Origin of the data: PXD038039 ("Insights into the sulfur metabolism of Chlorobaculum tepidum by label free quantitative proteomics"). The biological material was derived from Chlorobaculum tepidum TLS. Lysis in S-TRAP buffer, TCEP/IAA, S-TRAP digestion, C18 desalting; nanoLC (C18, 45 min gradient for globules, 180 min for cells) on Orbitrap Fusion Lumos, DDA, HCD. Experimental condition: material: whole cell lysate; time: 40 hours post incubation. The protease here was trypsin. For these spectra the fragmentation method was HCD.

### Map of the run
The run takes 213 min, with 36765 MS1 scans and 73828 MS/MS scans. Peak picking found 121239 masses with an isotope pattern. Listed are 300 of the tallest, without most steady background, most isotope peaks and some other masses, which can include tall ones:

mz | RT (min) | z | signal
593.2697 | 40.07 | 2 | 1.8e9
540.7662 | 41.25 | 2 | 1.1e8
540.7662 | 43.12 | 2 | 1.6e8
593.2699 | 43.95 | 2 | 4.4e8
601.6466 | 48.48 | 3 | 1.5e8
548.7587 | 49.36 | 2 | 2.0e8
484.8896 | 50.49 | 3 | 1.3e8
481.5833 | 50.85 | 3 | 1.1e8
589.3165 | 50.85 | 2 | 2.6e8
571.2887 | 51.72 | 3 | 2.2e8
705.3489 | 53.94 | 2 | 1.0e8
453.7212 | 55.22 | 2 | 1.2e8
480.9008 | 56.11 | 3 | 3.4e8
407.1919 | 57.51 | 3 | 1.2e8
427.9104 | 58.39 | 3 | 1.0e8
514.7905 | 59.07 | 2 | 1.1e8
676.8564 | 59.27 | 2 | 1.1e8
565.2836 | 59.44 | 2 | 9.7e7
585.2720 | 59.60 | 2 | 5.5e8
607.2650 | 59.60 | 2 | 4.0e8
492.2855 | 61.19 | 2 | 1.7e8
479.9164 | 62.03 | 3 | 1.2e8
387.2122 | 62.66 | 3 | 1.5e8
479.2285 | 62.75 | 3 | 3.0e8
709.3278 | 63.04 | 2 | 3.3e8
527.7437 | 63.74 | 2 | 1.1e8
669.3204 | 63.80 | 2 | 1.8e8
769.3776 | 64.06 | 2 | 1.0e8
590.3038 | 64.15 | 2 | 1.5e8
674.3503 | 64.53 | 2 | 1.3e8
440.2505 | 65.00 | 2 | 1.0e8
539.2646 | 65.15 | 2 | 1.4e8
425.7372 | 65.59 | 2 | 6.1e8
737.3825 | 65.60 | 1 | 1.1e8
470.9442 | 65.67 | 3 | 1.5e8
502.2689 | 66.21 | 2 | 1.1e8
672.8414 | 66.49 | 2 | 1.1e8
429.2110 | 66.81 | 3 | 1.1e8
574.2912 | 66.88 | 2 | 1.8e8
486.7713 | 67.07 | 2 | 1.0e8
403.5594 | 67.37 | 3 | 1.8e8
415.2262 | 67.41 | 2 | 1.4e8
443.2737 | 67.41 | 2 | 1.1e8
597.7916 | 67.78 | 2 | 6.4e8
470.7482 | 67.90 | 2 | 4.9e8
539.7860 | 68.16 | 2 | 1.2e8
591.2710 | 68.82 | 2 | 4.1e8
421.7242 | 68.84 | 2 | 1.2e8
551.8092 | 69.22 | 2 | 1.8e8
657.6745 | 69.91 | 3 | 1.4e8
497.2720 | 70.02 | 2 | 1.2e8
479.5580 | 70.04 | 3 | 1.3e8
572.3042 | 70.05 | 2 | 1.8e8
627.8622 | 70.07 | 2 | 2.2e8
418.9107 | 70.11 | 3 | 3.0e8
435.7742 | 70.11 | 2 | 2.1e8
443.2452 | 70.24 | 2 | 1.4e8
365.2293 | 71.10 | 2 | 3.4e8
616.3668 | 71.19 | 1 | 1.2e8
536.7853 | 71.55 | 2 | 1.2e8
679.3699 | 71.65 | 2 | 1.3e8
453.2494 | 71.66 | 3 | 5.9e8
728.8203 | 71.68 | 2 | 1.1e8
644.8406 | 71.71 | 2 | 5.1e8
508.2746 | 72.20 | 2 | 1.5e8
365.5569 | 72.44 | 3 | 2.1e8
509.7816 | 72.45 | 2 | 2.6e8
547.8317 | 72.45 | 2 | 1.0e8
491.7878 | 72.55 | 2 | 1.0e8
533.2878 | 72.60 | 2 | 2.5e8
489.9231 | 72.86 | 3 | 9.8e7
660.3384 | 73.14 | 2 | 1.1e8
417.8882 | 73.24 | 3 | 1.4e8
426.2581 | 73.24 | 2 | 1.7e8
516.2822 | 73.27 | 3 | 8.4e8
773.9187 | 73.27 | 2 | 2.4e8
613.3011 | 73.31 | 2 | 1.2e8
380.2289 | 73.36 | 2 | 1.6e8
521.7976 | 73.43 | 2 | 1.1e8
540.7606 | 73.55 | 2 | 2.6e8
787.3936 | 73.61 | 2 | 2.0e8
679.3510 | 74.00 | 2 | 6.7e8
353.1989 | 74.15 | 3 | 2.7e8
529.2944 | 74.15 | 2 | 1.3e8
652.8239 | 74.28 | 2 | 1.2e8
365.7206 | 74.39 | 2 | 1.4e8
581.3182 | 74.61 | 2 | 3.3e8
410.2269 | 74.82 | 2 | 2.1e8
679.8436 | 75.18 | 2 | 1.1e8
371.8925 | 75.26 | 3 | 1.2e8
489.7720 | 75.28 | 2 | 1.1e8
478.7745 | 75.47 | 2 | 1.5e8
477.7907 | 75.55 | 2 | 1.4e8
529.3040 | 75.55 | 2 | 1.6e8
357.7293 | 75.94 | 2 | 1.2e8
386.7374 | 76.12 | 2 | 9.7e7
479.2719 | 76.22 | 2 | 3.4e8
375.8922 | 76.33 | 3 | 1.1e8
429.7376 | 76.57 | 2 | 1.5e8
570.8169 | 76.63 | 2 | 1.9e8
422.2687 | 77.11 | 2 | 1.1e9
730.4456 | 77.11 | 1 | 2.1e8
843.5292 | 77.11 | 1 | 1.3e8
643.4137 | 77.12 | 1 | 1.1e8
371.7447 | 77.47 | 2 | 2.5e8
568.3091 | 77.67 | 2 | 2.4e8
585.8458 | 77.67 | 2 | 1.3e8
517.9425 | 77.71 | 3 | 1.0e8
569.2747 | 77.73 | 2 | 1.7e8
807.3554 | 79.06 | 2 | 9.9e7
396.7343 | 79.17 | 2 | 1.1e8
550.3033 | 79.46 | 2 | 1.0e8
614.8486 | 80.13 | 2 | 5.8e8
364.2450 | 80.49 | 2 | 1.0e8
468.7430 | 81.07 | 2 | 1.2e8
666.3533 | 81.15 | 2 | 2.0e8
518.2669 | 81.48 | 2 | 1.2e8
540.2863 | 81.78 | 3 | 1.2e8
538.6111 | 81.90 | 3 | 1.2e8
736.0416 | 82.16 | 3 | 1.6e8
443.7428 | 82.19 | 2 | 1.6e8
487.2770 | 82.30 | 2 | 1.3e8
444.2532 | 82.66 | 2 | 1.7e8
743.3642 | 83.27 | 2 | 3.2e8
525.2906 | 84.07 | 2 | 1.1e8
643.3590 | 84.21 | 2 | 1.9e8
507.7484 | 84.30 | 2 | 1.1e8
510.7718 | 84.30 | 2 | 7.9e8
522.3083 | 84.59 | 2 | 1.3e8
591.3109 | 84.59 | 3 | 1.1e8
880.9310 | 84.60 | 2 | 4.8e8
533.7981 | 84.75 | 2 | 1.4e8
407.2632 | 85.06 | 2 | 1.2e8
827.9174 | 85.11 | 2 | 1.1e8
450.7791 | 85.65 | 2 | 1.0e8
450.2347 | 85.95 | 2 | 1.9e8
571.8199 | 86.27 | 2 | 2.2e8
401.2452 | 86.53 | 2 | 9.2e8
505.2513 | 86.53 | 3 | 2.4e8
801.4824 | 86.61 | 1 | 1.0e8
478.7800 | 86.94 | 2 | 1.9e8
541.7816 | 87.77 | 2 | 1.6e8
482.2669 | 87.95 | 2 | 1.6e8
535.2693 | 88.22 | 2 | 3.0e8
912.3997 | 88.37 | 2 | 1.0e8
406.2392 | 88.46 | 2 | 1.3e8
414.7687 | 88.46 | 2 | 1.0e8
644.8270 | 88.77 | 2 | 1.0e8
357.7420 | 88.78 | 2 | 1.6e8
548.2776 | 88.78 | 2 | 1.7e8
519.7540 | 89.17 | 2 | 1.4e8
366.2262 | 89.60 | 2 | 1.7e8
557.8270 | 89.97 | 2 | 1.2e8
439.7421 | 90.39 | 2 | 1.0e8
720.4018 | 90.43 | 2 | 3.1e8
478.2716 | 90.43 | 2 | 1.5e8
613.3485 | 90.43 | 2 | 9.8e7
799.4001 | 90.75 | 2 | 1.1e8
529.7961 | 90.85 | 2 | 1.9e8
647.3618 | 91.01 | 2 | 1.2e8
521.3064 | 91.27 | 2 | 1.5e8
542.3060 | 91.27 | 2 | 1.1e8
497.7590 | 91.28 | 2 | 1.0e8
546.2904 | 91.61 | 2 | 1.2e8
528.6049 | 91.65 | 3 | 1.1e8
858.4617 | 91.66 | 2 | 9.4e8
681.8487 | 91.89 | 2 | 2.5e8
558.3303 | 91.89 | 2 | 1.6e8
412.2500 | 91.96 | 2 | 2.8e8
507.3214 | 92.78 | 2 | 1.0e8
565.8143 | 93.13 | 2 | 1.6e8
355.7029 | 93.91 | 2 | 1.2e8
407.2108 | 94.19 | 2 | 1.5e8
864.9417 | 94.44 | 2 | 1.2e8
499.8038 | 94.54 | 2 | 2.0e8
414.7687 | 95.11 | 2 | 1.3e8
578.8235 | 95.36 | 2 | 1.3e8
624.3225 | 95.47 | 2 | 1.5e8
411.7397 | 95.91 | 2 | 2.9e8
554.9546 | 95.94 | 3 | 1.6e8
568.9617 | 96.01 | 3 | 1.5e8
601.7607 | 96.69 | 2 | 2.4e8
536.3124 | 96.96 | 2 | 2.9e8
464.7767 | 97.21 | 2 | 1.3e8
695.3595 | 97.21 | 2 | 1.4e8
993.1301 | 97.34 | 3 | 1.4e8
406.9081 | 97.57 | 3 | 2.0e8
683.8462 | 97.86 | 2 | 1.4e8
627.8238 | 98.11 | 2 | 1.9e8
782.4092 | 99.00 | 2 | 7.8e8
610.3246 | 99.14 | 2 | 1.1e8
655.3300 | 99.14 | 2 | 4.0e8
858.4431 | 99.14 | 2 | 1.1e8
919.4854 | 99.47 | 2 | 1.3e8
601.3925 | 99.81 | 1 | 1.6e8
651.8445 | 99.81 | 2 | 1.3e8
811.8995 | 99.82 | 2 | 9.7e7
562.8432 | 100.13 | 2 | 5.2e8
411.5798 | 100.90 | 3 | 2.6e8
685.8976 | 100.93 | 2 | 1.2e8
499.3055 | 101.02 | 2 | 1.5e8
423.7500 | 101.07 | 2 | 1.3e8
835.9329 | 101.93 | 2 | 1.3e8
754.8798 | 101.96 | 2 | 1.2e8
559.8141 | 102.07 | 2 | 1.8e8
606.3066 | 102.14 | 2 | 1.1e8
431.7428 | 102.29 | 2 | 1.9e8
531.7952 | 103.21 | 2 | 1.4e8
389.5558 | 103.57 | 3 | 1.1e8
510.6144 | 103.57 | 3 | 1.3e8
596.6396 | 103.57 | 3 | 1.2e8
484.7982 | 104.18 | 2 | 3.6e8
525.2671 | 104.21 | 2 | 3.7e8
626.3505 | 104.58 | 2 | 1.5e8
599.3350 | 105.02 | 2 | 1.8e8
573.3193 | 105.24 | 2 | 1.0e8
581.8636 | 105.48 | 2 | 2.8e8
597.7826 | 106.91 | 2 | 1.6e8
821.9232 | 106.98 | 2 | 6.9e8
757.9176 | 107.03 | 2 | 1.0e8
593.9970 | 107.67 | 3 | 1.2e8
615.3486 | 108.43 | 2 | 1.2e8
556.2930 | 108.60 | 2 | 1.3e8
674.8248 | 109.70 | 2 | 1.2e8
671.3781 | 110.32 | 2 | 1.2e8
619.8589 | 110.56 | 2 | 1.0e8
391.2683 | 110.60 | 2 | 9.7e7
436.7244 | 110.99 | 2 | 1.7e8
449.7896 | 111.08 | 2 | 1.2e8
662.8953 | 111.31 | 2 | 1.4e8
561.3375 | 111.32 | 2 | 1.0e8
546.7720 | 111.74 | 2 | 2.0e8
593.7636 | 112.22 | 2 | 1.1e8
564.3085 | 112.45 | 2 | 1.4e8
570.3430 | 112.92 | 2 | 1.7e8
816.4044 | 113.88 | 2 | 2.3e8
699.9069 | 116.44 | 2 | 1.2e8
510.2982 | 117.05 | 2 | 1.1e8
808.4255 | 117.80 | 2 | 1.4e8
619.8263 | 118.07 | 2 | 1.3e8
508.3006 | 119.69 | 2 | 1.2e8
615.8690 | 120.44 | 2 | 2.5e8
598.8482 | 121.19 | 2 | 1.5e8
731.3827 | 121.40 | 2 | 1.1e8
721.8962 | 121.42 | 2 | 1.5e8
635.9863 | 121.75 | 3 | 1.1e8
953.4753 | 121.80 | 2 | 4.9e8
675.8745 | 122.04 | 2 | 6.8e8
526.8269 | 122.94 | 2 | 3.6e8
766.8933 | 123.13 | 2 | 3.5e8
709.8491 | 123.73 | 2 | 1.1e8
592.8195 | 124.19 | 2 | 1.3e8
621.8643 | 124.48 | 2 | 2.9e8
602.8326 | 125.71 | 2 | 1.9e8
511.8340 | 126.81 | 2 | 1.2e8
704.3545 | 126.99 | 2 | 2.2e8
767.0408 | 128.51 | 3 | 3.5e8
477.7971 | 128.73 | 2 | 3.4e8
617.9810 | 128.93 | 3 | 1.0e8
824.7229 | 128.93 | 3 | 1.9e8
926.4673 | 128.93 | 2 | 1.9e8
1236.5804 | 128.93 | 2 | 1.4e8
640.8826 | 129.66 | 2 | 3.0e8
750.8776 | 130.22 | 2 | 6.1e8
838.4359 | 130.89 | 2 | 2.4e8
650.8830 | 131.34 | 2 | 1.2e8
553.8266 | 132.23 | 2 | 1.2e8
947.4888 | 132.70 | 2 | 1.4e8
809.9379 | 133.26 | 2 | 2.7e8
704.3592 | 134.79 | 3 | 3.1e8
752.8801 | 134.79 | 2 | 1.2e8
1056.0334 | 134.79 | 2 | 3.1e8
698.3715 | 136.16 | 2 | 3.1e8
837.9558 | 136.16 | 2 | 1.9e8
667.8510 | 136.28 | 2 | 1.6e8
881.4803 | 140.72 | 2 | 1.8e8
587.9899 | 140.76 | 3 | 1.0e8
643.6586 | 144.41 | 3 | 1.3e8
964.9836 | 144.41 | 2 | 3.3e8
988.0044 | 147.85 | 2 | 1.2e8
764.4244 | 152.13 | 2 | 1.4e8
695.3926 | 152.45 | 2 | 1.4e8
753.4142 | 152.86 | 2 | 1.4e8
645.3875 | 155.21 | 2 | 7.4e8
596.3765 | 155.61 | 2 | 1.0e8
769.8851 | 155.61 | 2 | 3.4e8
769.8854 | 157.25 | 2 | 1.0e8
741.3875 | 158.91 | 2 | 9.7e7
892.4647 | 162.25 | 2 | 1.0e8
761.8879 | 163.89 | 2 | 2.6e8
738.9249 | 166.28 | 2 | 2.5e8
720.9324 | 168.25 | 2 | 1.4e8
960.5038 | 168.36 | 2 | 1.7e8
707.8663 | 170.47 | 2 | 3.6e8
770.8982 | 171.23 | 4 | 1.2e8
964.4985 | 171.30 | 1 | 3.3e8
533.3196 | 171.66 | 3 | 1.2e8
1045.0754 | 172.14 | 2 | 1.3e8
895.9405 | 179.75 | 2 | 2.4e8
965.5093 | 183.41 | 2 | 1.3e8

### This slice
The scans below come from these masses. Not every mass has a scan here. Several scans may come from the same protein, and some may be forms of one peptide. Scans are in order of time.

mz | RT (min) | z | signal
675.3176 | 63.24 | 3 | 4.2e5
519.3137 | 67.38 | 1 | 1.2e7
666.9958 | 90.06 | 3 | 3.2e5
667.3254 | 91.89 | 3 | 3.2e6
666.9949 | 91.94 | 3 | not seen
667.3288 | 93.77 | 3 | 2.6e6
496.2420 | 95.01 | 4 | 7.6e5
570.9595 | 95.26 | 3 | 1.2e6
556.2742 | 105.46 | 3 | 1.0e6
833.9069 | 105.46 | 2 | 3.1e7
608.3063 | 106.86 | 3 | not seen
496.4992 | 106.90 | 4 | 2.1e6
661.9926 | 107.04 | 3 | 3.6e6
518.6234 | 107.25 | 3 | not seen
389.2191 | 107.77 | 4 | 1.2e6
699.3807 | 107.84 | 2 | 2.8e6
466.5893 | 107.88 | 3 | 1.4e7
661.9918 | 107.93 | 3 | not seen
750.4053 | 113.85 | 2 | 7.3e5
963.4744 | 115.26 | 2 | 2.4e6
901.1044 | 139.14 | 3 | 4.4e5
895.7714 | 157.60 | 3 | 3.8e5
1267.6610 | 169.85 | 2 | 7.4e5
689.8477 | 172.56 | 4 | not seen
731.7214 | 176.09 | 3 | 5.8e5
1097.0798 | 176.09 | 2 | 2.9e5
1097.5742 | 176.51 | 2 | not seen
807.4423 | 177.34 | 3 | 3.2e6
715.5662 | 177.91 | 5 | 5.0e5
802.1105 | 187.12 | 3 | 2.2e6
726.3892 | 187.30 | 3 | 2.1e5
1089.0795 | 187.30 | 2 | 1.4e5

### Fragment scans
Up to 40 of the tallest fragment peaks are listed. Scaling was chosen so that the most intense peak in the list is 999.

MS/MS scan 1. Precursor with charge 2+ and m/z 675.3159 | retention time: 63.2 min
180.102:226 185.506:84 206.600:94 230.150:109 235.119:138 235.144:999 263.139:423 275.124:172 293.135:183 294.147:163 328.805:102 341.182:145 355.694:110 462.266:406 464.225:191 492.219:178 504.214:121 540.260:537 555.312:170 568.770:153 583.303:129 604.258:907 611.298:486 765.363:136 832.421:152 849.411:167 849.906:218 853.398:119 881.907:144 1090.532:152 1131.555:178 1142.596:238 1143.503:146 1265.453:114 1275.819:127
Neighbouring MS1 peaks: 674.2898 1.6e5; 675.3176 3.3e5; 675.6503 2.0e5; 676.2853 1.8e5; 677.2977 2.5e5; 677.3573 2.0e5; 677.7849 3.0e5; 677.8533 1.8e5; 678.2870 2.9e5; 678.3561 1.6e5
Fragment annotation: -
Suggested sequence: not identified

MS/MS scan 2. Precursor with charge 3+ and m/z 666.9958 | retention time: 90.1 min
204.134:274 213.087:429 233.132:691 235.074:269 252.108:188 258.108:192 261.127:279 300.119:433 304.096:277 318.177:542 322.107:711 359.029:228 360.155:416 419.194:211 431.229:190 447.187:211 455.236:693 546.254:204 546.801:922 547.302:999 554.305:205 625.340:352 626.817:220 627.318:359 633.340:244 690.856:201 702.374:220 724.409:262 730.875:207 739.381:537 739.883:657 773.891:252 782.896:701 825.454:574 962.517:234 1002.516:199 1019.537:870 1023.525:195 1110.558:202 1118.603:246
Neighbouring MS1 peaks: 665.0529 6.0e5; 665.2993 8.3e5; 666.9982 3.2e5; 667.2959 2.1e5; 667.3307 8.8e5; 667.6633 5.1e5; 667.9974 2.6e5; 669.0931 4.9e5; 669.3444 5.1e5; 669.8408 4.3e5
Fragment annotation:
204.134,y2
318.177,y3
455.236,y4
554.305,y5
625.340,y6
724.409,y7
825.454,y8
962.517,y9
1019.537,y10
1118.603,y11
633.340,y12^2
690.856,y13^2
739.381,y14^2
782.896,y15^2
322.107,b3
1002.516,y10-NH3
773.891,y15-H2O^2
258.108,b3-CH4SO
304.096,b3-H2O
213.087,PD internal
233.132,M[+15.9949]I-CO internal
235.074,SM[+15.9949] internal
252.108,HN internal
261.127,M[+15.9949]I internal
300.119,SPD internal
360.155,PDF internal
419.194,DFVG internal
447.187,SPDF internal
739.883,y14^2 iso1
Suggested sequence: SSM[+15.9949]ISPDFVGHTVAVHNGK
Posterior probability: 99%
From: Small ribosomal subunit protein uS19 (rpsS, Q8KAH6)

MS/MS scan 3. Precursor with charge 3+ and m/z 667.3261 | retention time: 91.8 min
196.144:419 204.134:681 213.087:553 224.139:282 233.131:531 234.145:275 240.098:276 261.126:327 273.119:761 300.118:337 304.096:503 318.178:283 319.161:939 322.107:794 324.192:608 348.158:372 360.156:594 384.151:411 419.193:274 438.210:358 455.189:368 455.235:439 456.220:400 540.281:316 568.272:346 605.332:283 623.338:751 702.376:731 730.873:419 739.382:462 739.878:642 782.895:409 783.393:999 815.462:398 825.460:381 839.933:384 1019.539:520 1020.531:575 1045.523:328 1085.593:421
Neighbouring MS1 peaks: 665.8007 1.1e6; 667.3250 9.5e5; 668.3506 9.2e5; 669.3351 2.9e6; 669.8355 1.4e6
Fragment annotation: -
Suggested sequence: not identified

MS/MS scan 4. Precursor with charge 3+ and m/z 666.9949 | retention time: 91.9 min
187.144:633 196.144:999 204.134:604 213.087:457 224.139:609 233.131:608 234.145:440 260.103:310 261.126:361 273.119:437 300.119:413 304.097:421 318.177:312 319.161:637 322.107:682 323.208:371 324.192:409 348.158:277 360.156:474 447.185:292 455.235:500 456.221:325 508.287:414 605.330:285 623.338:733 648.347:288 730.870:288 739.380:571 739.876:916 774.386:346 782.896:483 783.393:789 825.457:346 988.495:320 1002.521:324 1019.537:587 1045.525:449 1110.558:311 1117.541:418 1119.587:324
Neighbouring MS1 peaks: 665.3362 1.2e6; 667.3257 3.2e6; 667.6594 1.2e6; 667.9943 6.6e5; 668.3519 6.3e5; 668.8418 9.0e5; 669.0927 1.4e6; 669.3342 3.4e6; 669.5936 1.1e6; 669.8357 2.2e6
The same precursor as scan 2, but 2 min later. Shared peaks include scan 2's b3, y2, y3, y4, y8, y10, y14^2 and y15^2.
Fragment annotation:
204.134,y2
318.177,y3
455.235,y4
825.457,y8
1019.537,y10
739.380,y14^2
782.896,y15^2
322.107,b3
730.870,y14-NH3^2
774.386,y15-NH3^2
304.097,b3-H2O
300.119,SPD internal
348.158,SM[+15.9949]I internal
360.156,PDF internal
447.185,SPDF internal
739.876,y14^2 iso1
783.393,y15^2 iso1
Suggested sequence: SSM[+15.9949]ISPDFVGHTVAVHNGK
Posterior probability: 90%
From: Small ribosomal subunit protein uS19 (rpsS, Q8KAH6)

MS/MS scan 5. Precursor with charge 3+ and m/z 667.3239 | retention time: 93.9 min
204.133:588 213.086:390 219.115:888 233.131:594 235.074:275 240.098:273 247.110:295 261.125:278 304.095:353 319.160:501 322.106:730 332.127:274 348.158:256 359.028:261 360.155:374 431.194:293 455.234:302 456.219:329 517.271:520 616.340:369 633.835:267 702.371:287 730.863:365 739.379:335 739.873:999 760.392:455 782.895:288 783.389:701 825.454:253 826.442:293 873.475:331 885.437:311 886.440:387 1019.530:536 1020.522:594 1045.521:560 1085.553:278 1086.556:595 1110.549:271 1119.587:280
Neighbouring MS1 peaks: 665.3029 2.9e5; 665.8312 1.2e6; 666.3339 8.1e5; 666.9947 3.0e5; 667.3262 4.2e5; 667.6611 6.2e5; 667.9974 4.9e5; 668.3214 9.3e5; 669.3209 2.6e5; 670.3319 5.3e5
Against scan 2, the neutral mass is about 0.98 Da heavier. The peaks in common include that scan's b3 and y2. Moved by the same mass: that scan's y3 to 319.160, y4 to 456.219, y8 to 826.442, y10 to 1020.522, y11 to 1119.587.
Fragment annotation:
204.133,y2
319.160,y3
456.219,y4
826.442,y8
1020.522,y10
1119.587,y11
633.835,y12^2
739.873,y14^2
783.389,y15^2
322.106,b3
730.863,y14-H2O^2
304.095,b3-H2O
348.158,SM[+15.9949]I internal
360.155,PDF internal
Suggested sequence: SSM[+15.9949]ISPDFVGHTVAVHN[+0.9840]GK
Posterior probability: 98%
From: Small ribosomal subunit protein uS19 (rpsS, Q8KAH6)

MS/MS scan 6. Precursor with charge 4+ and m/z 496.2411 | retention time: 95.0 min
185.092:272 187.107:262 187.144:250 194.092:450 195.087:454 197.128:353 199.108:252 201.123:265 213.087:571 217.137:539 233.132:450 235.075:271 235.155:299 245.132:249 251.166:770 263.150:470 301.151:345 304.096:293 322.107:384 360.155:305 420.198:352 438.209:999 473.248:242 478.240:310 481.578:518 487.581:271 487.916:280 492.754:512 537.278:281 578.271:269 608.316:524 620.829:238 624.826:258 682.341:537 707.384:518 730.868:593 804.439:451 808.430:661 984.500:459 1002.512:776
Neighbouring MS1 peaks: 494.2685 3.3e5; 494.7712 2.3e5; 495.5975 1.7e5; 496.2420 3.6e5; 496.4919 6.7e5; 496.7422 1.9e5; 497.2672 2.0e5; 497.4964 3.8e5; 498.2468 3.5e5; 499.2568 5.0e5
Relative to scan 4, the neutral mass is about 17.03 Da lighter. Recurring here: scan 4's b3. Shifted by that mass, divided by the ion's charge: scan 4's y3 to 301.151, y4 to 438.209, y8 to 808.430, y10 to 1002.512, y14^2 to 730.868.
Fragment annotation:
301.151,y3
438.209,y4
537.278,y5
608.316,y6
707.384,y7
808.430,y8
473.248,y9^2
1002.512,y10
624.826,y12^2
682.341,y13^2
730.868,y14^2
487.581,y14^3
322.107,b3
187.107,y2-NH3
420.198,y4-H2O
984.500,y10-H2O
492.754,y10-H2O^2
304.096,b3-H2O
185.092,SP internal
195.087,GH internal
201.123,IS internal
213.087,PD internal
235.075,SM[+15.9949] internal
360.155,PDF internal
487.916,y14^3 iso1
Suggested sequence: SSM[+15.9949]ISPDFVGHTVAVHN[-17.0265]GK
Posterior probability: 70%
Other candidates: none of these, 30%
From: Small ribosomal subunit protein uS19 (rpsS, Q8KAH6), if the peptide is right

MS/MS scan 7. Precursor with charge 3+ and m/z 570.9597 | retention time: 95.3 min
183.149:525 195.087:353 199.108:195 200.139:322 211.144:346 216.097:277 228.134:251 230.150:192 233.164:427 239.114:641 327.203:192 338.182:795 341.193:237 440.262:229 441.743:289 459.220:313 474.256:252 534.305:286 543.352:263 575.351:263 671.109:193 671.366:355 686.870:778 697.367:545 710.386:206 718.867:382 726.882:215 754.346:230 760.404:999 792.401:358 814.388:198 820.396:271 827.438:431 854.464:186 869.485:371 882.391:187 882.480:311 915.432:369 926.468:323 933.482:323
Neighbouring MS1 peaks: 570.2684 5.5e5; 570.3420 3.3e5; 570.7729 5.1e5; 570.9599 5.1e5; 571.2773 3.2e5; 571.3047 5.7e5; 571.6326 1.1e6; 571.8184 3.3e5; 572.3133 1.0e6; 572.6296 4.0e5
Fragment annotation:
341.193,y3
440.262,y4
814.388,y7
915.432,y8
239.114,b2
338.182,b3
534.305,b5
697.367,b6
Suggested sequence: THVPVYVTENMVGHK
Posterior probability: 99%
From: Small ribosomal subunit protein uS19 (rpsS, Q8KAH6)

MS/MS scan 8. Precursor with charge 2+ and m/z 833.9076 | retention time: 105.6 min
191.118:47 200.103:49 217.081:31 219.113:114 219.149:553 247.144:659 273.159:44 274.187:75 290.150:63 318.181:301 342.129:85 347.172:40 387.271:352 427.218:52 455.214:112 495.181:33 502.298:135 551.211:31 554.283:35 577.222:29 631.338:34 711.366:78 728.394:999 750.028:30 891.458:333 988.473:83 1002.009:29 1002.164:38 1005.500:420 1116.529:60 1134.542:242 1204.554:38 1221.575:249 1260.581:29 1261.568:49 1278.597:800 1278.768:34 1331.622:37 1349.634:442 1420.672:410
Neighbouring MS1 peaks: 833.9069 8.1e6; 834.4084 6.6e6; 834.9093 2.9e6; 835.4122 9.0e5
Fragment annotation:
274.187,y2
387.271,y3
502.298,y4
631.338,y5
728.394,y6
891.458,y7
1005.500,y8
1134.542,y9
1221.575,y10
1278.597,y11
1349.634,y12
1420.672,y13
247.144,b2
318.181,b3
711.366,y6-NH3
988.473,y8-NH3
1116.529,y9-H2O
1204.554,y10-NH3
1260.581,y11-H2O
1261.568,y11-NH3
1331.622,y12-H2O
219.149,a2
191.118,FA-CO internal
200.103,AAG internal
217.081,SE internal
219.113,FA internal
290.150,FAA internal
342.129,PED internal
347.172,FAAG internal
455.214,PEDI internal
554.283,PEDIV internal
Suggested sequence: VFAAGSENYPEDIVR
Posterior probability: 99%
From: UDP-N-acetylmuramate:L-alanyl-gamma-D-glutamyl-meso-diaminopimelate ligase (mpl, Q8KCE3)

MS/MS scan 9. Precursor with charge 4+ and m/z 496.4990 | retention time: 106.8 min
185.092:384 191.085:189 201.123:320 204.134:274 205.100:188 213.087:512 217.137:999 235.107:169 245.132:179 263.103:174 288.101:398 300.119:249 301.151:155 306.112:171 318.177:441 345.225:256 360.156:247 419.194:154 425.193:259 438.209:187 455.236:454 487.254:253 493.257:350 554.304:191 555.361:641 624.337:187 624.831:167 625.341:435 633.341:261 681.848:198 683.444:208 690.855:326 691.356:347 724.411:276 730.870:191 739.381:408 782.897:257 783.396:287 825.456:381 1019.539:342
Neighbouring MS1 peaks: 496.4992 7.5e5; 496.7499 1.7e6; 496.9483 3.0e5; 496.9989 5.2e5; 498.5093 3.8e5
Compared with scan 4, this peptide measures about 16.00 Da lighter. The peaks in common include scan 4's y2, y3, y4, y8, y10, y14^2 and y15^2. Moved by the same mass: scan 4's b3 to 306.112.
Fragment annotation:
204.134,y2
318.177,y3
455.236,y4
554.304,y5
625.341,y6
724.411,y7
825.456,y8
1019.539,y10
633.341,y12^2
690.855,y13^2
739.381,y14^2
493.257,y14^3
782.897,y15^2
306.112,b3
419.194,b4
301.151,y3-NH3
438.209,y4-NH3
624.337,y12-H2O^2
624.831,y12-NH3^2
681.848,y13-H2O^2
730.870,y14-NH3^2
288.101,b3-H2O
185.092,SP internal
201.123,IS internal
213.087,PD internal
217.137,MI-CO internal
235.107,DF-CO internal
245.132,MI internal
263.103,DF internal
300.119,SPD internal
360.156,PDF internal
691.356,y13^2 iso1
783.396,y15^2 iso1
Suggested sequence: SSMISPDFVGHTVAVHNGK
Posterior probability: 99%
From: Small ribosomal subunit protein uS19 (rpsS, Q8KAH6)

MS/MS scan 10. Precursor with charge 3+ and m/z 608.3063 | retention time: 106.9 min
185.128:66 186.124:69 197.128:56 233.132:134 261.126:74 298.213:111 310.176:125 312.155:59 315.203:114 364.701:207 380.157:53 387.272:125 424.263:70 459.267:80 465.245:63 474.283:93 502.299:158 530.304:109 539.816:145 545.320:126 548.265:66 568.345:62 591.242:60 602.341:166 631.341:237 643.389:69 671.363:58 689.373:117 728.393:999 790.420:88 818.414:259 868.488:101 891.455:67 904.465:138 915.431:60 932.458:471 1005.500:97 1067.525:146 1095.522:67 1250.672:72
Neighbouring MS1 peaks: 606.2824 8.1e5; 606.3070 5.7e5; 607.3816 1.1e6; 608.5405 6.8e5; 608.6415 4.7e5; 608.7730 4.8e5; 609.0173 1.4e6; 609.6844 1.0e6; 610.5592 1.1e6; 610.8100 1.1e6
Relative to scan 8, the neutral mass is about 156.10 Da heavier. Shared peaks include that scan's y3, y4, y5, y6, y7 and y8. Moved by the same mass: scan 8's b3 to 474.283 (b4 here).
Fragment annotation:
387.272,y3
502.299,y4
631.341,y5
728.393,y6
364.701,y6^2
891.455,y7
1005.500,y8
474.283,b4
545.320,b5
602.341,b6
689.373,b7
818.414,b8
932.458,b9
1095.522,b10
548.265,b10^2
671.363,b7-H2O
915.431,b9-NH3
790.420,a8
904.465,a9
1067.525,a10
Suggested sequence: RVFAAGSENYPEDIVR
Posterior probability: 99%
From: UDP-N-acetylmuramate:L-alanyl-gamma-D-glutamyl-meso-diaminopimelate ligase (mpl, Q8KCE3)
Another precursor seems to contribute: M[+15.9949]LNVVGDPIDGKGPVPAK (3+), giving b2 261.126, y3 315.203, y6 568.345, y9 868.488, y13 1250.672

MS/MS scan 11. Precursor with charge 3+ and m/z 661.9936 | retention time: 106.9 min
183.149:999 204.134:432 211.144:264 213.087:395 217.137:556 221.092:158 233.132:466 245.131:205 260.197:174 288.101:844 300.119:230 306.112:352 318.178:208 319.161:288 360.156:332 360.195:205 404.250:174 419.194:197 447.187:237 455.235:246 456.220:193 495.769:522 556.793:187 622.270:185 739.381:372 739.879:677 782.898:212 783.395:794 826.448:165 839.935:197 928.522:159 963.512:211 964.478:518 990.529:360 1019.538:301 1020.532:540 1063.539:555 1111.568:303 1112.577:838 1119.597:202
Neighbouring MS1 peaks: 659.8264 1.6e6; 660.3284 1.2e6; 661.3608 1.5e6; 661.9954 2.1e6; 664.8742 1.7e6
Relative to scan 9, the neutral mass is about 0.99 Da heavier. The peaks in common include that scan's b3, b4 and y2. Moved by the same mass, divided by the ion's charge: scan 9's y3 to 319.161, y4 to 456.220, y8 to 826.448, y10 to 1020.532, y14^2 to 739.879.
Fragment annotation:
204.134,y2
319.161,y3
456.220,y4
826.448,y8
963.512,y9
1020.532,y10
1119.597,y11
739.879,y14^2
783.395,y15^2
839.935,y16^2
306.112,b3
419.194,b4
288.101,b3-H2O
300.119,SPD internal
360.156,PDF internal
447.187,SPDF internal
Suggested sequence: SSMISPDFVGHTVAVHN[+0.9840]GK
Posterior probability: 95%
From: Small ribosomal subunit protein uS19 (rpsS, Q8KAH6)

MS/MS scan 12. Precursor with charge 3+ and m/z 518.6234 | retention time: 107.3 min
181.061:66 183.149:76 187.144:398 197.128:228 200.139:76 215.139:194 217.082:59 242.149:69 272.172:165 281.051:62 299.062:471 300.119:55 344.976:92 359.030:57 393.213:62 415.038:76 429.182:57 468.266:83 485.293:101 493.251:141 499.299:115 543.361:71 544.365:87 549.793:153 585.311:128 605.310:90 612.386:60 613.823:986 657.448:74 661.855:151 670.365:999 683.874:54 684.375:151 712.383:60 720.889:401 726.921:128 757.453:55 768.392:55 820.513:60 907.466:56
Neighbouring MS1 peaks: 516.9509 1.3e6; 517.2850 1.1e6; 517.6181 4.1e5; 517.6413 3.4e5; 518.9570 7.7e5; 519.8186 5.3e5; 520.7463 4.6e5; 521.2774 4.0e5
Fragment annotation:
485.293,y4
393.213,y6^2
493.251,y8^2
549.793,y9^2
585.311,y10^2
613.823,y11^2
670.365,y12^2
720.889,y13^2
215.139,b2
468.266,y4-NH3
768.392,y6-NH3
605.310,y11-NH3^2
661.855,y12-NH3^2
197.128,b2-H2O
187.144,a2
242.149,LGA internal
Suggested sequence: LTLGAIAEHYPGRR
Posterior probability: 99%
From: UDP-N-acetylmuramate:L-alanyl-gamma-D-glutamyl-meso-diaminopimelate ligase (mpl, Q8KCE3)

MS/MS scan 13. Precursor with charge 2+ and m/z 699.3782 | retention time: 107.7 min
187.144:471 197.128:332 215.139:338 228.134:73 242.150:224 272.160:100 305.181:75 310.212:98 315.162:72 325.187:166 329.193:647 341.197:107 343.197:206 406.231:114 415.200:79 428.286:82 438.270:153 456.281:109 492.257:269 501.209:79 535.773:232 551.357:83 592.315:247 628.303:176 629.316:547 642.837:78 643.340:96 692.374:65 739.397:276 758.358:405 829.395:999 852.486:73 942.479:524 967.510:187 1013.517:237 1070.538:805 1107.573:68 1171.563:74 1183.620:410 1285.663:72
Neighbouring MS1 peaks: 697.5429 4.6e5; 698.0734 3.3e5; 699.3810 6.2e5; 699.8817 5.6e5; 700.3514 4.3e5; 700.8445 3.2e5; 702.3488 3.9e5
Compared with scan 12, this peptide measures about 156.11 Da lighter. Shared peaks include that scan's b2. Moved by the same mass, divided by the ion's charge: that scan's y4 to 329.193 (y3 here), y8^2 to 415.200 (y7^2 here), y11^2 to 535.773 (y10^2 here), y12^2 to 592.315 (y11^2 here), y13^2 to 642.837 (y12^2 here).
Fragment annotation:
329.193,y3
492.257,y4
629.316,y5
758.358,y6
829.395,y7
415.200,y7^2
942.479,y8
1013.517,y9
1070.538,y10
535.773,y10^2
1183.620,y11
592.315,y11^2
642.837,y12^2
215.139,b2
456.281,b5
197.128,b2-H2O
310.212,b3-H2O
438.270,b5-H2O
551.357,b6-H2O
187.144,a2
428.286,a5
242.150,LGA internal
272.160,TLG internal
343.197,TLGA internal
501.209,AEHY internal
643.340,y12^2 iso1
Suggested sequence: LTLGAIAEHYPGR
Posterior probability: 99%
From: UDP-N-acetylmuramate:L-alanyl-gamma-D-glutamyl-meso-diaminopimelate ligase (mpl, Q8KCE3)

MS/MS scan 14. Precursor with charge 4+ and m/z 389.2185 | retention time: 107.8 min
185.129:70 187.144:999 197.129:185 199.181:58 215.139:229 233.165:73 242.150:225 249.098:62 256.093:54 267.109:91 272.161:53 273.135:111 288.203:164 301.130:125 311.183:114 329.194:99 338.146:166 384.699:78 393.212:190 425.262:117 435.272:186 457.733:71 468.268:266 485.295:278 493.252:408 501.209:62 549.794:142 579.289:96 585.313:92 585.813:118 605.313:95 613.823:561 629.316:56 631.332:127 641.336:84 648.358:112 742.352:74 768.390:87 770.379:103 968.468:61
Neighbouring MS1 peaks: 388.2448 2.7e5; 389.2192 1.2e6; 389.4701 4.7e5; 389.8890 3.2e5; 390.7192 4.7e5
The same neutral mass as scan 12, at another charge. Recurring here: scan 12's b2, y4, y6^2, y8^2, y9^2, y10^2 and y11^2.
Fragment annotation:
485.295,y4
648.358,y5
393.212,y6^2
457.733,y7^2
493.252,y8^2
549.794,y9^2
585.313,y10^2
613.823,y11^2
215.139,b2
468.268,y4-NH3
631.332,y5-NH3
768.390,y6-NH3
384.699,y6-NH3^2
968.468,y8-NH3
605.313,y11-NH3^2
197.129,b2-H2O
187.144,a2
185.129,AI internal
242.150,LGA internal
249.098,EH-H2O internal
267.109,EH internal
272.161,TLG internal
273.135,HY-CO internal
301.130,HY internal
311.183,PGR internal
338.146,AEH internal
501.209,AEHY internal
585.813,y10^2 iso1
Suggested sequence: LTLGAIAEHYPGRR
Posterior probability: 99%
From: UDP-N-acetylmuramate:L-alanyl-gamma-D-glutamyl-meso-diaminopimelate ligase (mpl, Q8KCE3)

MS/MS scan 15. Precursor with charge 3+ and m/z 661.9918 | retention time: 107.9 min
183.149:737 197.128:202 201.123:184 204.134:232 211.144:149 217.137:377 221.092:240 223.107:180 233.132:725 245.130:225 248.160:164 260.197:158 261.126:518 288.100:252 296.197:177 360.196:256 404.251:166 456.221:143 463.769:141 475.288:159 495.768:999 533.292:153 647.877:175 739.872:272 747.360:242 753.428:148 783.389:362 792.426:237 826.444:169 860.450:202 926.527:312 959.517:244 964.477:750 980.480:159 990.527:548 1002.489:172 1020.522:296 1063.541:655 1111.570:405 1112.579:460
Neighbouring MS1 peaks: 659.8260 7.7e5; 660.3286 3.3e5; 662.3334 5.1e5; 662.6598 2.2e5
The same precursor as scan 11. The peaks in common include scan 11's y2, y4, y8, y10, y14^2 and y15^2.
Fragment annotation:
204.134,y2
456.221,y4
826.444,y8
1020.522,y10
739.872,y14^2
783.389,y15^2
288.100,b3-H2O
Suggested sequence: SSMISPDFVGHTVAVHN[+0.9840]GK
Posterior probability: 85%
Other candidates: none of these, 15%
From: Small ribosomal subunit protein uS19 (rpsS, Q8KAH6)

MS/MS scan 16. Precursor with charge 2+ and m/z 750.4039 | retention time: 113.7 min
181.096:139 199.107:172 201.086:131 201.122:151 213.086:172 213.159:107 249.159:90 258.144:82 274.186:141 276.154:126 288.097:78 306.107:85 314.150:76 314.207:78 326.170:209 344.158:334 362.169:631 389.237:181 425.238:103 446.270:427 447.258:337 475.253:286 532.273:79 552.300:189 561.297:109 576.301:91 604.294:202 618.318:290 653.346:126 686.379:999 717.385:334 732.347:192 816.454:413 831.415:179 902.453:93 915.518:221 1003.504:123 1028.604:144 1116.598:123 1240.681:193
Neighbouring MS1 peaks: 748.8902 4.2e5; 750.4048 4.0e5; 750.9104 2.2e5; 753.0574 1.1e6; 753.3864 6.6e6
Fragment annotation:
446.270,y4
561.297,y5
618.318,y6
717.385,y7
816.454,y8
915.518,y9
1028.604,y10
1240.681,y12
326.170,PDL internal
425.238,PDLV internal
Suggested sequence: SATPDLVVVGN[+0.9840]AISR
Posterior probability: 98%
From: UDP-N-acetylmuramate:L-alanyl-gamma-D-glutamyl-meso-diaminopimelate ligase (mpl, Q8KCE3)

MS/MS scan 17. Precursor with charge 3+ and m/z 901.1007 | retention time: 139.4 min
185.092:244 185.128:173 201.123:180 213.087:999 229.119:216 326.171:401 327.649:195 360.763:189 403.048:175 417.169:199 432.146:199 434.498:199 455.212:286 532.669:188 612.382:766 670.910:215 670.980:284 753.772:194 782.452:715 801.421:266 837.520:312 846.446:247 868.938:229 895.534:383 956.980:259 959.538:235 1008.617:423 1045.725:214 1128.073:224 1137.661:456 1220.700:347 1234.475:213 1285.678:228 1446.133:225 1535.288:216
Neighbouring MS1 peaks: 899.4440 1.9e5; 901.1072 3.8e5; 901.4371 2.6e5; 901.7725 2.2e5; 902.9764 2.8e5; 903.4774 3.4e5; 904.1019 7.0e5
Fragment annotation:
612.382,y5
846.446,y7
959.538,y8
956.980,y16^2
782.452,y7-CH4SO
895.534,y8-CH4SO
1008.617,y9-CH4SO
1137.661,y10-CH4SO
Suggested sequence: GNPDLEYALDQHM[+15.9949]ELISM[+15.9949]PQLVR
Posterior probability: 60%
Other candidates: none of these, 40%
From: UDP-N-acetylmuramate:L-alanyl-gamma-D-glutamyl-meso-diaminopimelate ligase (mpl, Q8KCE3), if the peptide is right

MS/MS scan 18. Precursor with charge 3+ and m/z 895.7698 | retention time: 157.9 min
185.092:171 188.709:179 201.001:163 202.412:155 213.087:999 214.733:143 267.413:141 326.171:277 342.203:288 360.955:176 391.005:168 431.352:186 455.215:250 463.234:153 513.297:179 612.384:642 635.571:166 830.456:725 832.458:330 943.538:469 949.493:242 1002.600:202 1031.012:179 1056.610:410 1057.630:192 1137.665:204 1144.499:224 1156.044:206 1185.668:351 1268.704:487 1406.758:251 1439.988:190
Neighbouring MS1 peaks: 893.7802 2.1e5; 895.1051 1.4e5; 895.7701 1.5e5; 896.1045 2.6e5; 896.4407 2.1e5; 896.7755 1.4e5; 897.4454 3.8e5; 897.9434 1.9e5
Fragment annotation:
612.384,y5
830.456,y7
943.538,y8
1185.668,y10
1268.704,y11-CH4SO
326.171,PDL internal
455.215,PDLE internal
Suggested sequence: GNPDLEYALDQHM[+15.9949]ELISMPQLVR
Posterior probability: 60%
Other candidates: none of these, 40%
From: UDP-N-acetylmuramate:L-alanyl-gamma-D-glutamyl-meso-diaminopimelate ligase (mpl, Q8KCE3), if the peptide is right

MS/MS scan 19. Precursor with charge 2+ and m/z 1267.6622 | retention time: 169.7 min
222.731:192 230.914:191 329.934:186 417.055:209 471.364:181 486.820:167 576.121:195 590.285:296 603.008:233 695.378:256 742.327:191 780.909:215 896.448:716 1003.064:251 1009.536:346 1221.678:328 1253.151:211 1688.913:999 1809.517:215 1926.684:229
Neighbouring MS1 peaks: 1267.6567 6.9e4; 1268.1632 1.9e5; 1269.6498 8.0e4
Fragment annotation:
695.378,y7
896.448,y9
1009.536,y10
1221.678,y12
1688.913,y17
590.285,b5
Suggested sequence: FIEAEQQPGDVVVLLSNGSFSGLK
Posterior probability: 90%
From: UDP-N-acetylmuramate:L-alanyl-gamma-D-glutamyl-meso-diaminopimelate ligase (mpl, Q8KCE3)

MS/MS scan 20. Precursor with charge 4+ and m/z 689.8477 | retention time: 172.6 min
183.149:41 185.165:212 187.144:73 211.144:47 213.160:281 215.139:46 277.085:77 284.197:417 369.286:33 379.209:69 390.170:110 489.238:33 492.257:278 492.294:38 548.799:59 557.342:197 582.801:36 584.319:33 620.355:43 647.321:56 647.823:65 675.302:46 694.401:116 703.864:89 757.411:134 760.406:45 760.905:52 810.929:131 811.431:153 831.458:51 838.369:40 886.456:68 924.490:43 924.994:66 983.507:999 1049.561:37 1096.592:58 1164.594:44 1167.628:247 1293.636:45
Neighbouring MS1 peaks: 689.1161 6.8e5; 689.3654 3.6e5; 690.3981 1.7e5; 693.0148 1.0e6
Fragment annotation:
557.342,y5
694.401,y6
831.458,y7
1049.561,y9
1164.594,y10
582.801,y10^2
1293.636,y11
647.321,y11^2
703.864,y12^2
760.406,y13^2
810.929,y14^2
924.490,y17^2
277.085,b2
390.170,b3
489.238,b4
675.302,b6
838.369,b7
647.823,y11^2 iso1
760.905,y13^2 iso1
811.431,y14^2 iso1
924.994,y17^2 iso1
Suggested sequence: M[+15.9949]ELVGEYAGGITLIEDFAHHPTAIR
Posterior probability: 99%
From: UDP-N-acetylmuramate:L-alanyl-gamma-D-glutamyl-meso-diaminopimelate ligase (mpl, Q8KCE3)

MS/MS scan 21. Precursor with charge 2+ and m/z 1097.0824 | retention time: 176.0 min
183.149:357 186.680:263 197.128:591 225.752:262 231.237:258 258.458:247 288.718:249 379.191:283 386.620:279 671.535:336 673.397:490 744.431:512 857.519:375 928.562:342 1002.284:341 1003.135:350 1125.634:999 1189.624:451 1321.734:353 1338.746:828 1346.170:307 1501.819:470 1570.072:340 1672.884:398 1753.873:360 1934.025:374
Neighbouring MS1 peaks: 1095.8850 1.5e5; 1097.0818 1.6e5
Fragment annotation:
673.397,y7
744.431,y8
857.519,y9
928.562,y10
1189.624,y12
197.128,b2
1125.634,y12-CH4SO
1338.746,y14-CH4SO
Suggested sequence: VPLFGNYNVM[+15.9949]NALAATAAAIR
Posterior probability: 90%
From: UDP-N-acetylmuramate:L-alanyl-gamma-D-glutamyl-meso-diaminopimelate ligase (mpl, Q8KCE3)

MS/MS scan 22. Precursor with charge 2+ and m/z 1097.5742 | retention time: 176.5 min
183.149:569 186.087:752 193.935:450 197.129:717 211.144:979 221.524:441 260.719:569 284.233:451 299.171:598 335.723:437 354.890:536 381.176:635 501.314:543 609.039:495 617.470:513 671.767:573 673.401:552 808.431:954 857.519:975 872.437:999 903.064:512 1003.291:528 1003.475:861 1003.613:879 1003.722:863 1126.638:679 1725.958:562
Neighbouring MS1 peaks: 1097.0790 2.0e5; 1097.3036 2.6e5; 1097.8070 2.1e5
Fragment annotation:
501.314,y5
673.401,y7
857.519,y9
197.129,b2
Suggested sequence: VPLFGNYNVM[+15.9949]NALAATAAAIR via the M+1 peak
Posterior probability: 20%
Other candidates: VPLFGNYN[+0.9840]VM[+15.9949]NALAATAAAIR, 20%; VPLFGN[+0.9840]YNVM[+15.9949]NALAATAAAIR, 10%; VPLFGNYNVM[+15.9949]N[+0.9840]ALAATAAAIR, 5%; none of these, 45%
From: UDP-N-acetylmuramate:L-alanyl-gamma-D-glutamyl-meso-diaminopimelate ligase (mpl, Q8KCE3), if the peptide is right

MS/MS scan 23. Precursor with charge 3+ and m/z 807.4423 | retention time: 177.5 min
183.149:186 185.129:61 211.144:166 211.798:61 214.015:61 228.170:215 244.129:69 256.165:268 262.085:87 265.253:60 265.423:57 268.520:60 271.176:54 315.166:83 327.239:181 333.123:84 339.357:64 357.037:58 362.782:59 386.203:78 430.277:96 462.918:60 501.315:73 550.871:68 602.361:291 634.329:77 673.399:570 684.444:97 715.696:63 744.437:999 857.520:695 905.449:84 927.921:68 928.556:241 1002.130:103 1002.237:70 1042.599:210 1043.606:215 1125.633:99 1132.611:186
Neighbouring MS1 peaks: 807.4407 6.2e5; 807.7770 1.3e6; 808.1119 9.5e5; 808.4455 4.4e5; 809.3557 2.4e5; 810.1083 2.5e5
Against scan 21, the neutral mass is about 227.15 Da heavier. Shared peaks include that scan's y7, y8, y9 and y10.
Fragment annotation:
430.277,y4
501.315,y5
602.361,y6
673.399,y7
744.437,y8
857.520,y9
928.556,y10
1042.599,y11
228.170,b2
327.239,b3
684.444,b6
1132.611,b10
271.176,y2-NH3
1125.633,y12-CH4SO
211.144,b2-NH3
185.129,AL internal
244.129,AAT internal
256.165,ALA internal
262.085,M[+15.9949]N internal
315.166,AATA internal
333.123,M[+15.9949]NA internal
1043.606,y11 iso1
Suggested sequence: VKVPLFGNYNVM[+15.9949]NALAATAAAIR
Posterior probability: 99%
From: UDP-N-acetylmuramate:L-alanyl-gamma-D-glutamyl-meso-diaminopimelate ligase (mpl, Q8KCE3)

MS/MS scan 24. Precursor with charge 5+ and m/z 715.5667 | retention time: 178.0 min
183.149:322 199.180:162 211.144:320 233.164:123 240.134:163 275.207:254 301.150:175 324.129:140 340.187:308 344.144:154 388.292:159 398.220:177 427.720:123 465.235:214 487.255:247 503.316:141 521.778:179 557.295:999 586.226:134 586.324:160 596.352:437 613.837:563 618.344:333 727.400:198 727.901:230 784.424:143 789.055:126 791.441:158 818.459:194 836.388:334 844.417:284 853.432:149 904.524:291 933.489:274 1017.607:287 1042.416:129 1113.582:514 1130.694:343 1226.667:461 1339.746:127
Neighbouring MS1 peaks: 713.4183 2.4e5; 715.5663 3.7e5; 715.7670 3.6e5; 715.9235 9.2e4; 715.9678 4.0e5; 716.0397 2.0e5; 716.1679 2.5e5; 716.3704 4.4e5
Fragment annotation:
275.207,y2
388.292,y3
503.316,y4
618.344,y5
818.459,y7
933.489,y8
398.220,b3
465.235,b7^2
521.778,b8^2
1113.582,b9
557.295,b9^2
1226.667,b10
613.837,b10^2
1339.746,b11
727.400,b12^2
784.424,b13^2
233.164,a2
324.129,DHA internal
344.144,LDD internal
727.901,b12^2 iso1
Suggested sequence: FLHYRPDIAIINNVEFDHADIFDSLDDIKK
Posterior probability: 90%
From: UDP-N-acetylmuramate:L-alanyl-gamma-D-glutamyl-meso-diaminopimelate ligase (mpl, Q8KCE3)

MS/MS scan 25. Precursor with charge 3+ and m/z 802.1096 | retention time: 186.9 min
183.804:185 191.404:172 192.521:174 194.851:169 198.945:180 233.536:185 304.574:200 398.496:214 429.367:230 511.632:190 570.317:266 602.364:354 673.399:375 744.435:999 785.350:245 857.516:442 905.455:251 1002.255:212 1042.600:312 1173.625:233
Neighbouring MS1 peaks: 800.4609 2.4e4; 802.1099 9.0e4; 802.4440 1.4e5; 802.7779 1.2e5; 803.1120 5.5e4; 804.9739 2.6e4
Compared with scan 23, this peptide measures about 16.00 Da lighter. Recurring here: scan 23's y6, y7, y8, y9 and y11.
Fragment annotation:
602.364,y6
673.399,y7
744.435,y8
857.516,y9
1042.600,y11
1173.625,y12
Suggested sequence: VKVPLFGNYNVMNALAATAAAIR
Posterior probability: 90%
From: UDP-N-acetylmuramate:L-alanyl-gamma-D-glutamyl-meso-diaminopimelate ligase (mpl, Q8KCE3)

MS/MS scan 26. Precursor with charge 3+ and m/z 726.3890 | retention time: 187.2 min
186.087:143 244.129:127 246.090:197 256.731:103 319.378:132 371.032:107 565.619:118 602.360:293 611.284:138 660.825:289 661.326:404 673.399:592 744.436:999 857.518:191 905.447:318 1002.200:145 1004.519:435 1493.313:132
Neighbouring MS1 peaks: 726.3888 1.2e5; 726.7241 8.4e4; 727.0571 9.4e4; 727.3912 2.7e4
Relative to scan 21, the neutral mass is about 16.01 Da lighter. Shared peaks include that scan's y7, y8 and y9.
Fragment annotation:
602.360,y6
673.399,y7
744.436,y8
857.518,y9
905.447,b8
1004.519,b9
186.087,NA internal
244.129,AAT internal
246.090,MN internal
Suggested sequence: VPLFGNYNVMNALAATAAAIR
Posterior probability: 90%
From: UDP-N-acetylmuramate:L-alanyl-gamma-D-glutamyl-meso-diaminopimelate ligase (mpl, Q8KCE3)

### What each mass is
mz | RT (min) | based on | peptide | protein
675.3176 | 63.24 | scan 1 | no label | -
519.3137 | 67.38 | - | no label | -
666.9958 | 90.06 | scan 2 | SSM[+15.9949]ISPDFVGHTVAVHNGK | rpsS
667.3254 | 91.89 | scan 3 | no label | -
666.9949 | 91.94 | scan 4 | SSM[+15.9949]ISPDFVGHTVAVHNGK | rpsS
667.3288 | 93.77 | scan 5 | SSM[+15.9949]ISPDFVGHTVAVHN[+0.9840]GK | rpsS
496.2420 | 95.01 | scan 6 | SSM[+15.9949]ISPDFVGHTVAVHN[-17.0265]GK (uncertain) | rpsS, if the peptide is right
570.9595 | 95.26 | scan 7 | THVPVYVTENMVGHK | rpsS
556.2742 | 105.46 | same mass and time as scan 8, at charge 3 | VFAAGSENYPEDIVR | mpl
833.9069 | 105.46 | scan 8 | VFAAGSENYPEDIVR | mpl
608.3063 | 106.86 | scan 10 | RVFAAGSENYPEDIVR | mpl
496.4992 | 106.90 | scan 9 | SSMISPDFVGHTVAVHNGK | rpsS
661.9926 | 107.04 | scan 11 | SSMISPDFVGHTVAVHN[+0.9840]GK | rpsS
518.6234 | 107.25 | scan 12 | LTLGAIAEHYPGRR | mpl
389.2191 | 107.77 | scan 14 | LTLGAIAEHYPGRR | mpl
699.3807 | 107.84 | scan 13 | LTLGAIAEHYPGR | mpl
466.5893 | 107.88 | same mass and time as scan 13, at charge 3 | LTLGAIAEHYPGR | mpl
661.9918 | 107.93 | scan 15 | SSMISPDFVGHTVAVHN[+0.9840]GK | rpsS
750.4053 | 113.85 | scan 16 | SATPDLVVVGN[+0.9840]AISR | mpl
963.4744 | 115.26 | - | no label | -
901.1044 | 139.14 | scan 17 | GNPDLEYALDQHM[+15.9949]ELISM[+15.9949]PQLVR (uncertain) | mpl, if the peptide is right
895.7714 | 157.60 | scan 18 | GNPDLEYALDQHM[+15.9949]ELISMPQLVR (uncertain) | mpl, if the peptide is right
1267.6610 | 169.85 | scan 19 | FIEAEQQPGDVVVLLSNGSFSGLK | mpl
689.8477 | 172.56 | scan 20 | M[+15.9949]ELVGEYAGGITLIEDFAHHPTAIR | mpl
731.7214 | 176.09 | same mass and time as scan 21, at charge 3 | VPLFGNYNVM[+15.9949]NALAATAAAIR | mpl
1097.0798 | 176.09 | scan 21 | VPLFGNYNVM[+15.9949]NALAATAAAIR | mpl
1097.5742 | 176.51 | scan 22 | VPLFGNYNVM[+15.9949]NALAATAAAIR via the M+1 peak (only a guess) | mpl, if the peptide is right
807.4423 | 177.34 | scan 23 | VKVPLFGNYNVM[+15.9949]NALAATAAAIR | mpl
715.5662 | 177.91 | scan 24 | FLHYRPDIAIINNVEFDHADIFDSLDDIKK | mpl
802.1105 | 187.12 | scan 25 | VKVPLFGNYNVMNALAATAAAIR | mpl
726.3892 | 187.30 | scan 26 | VPLFGNYNVMNALAATAAAIR | mpl
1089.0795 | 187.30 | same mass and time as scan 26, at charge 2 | VPLFGNYNVMNALAATAAAIR | mpl

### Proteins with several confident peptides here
- Scans 2, 4, 5, 7, 9, 11 and 15: 2 peptides of Small ribosomal subunit protein uS19 (rpsS, Q8KAH6). These scans cover residues 37-70 of its 98 residues. Scan 6 may belong here too.
- Scans 8, 10, 12, 13, 14, 16, 19, 20, 21, 23, 24, 25 and 26: 10 peptides of UDP-N-acetylmuramate:L-alanyl-gamma-D-glutamyl-meso-diaminopimelate ligase (mpl, Q8KCE3). These scans cover residues 61-75, 178-207, 279-301, 323-361 and 424-463 of its 474 residues. Scans 17, 18 and 22 may belong here too.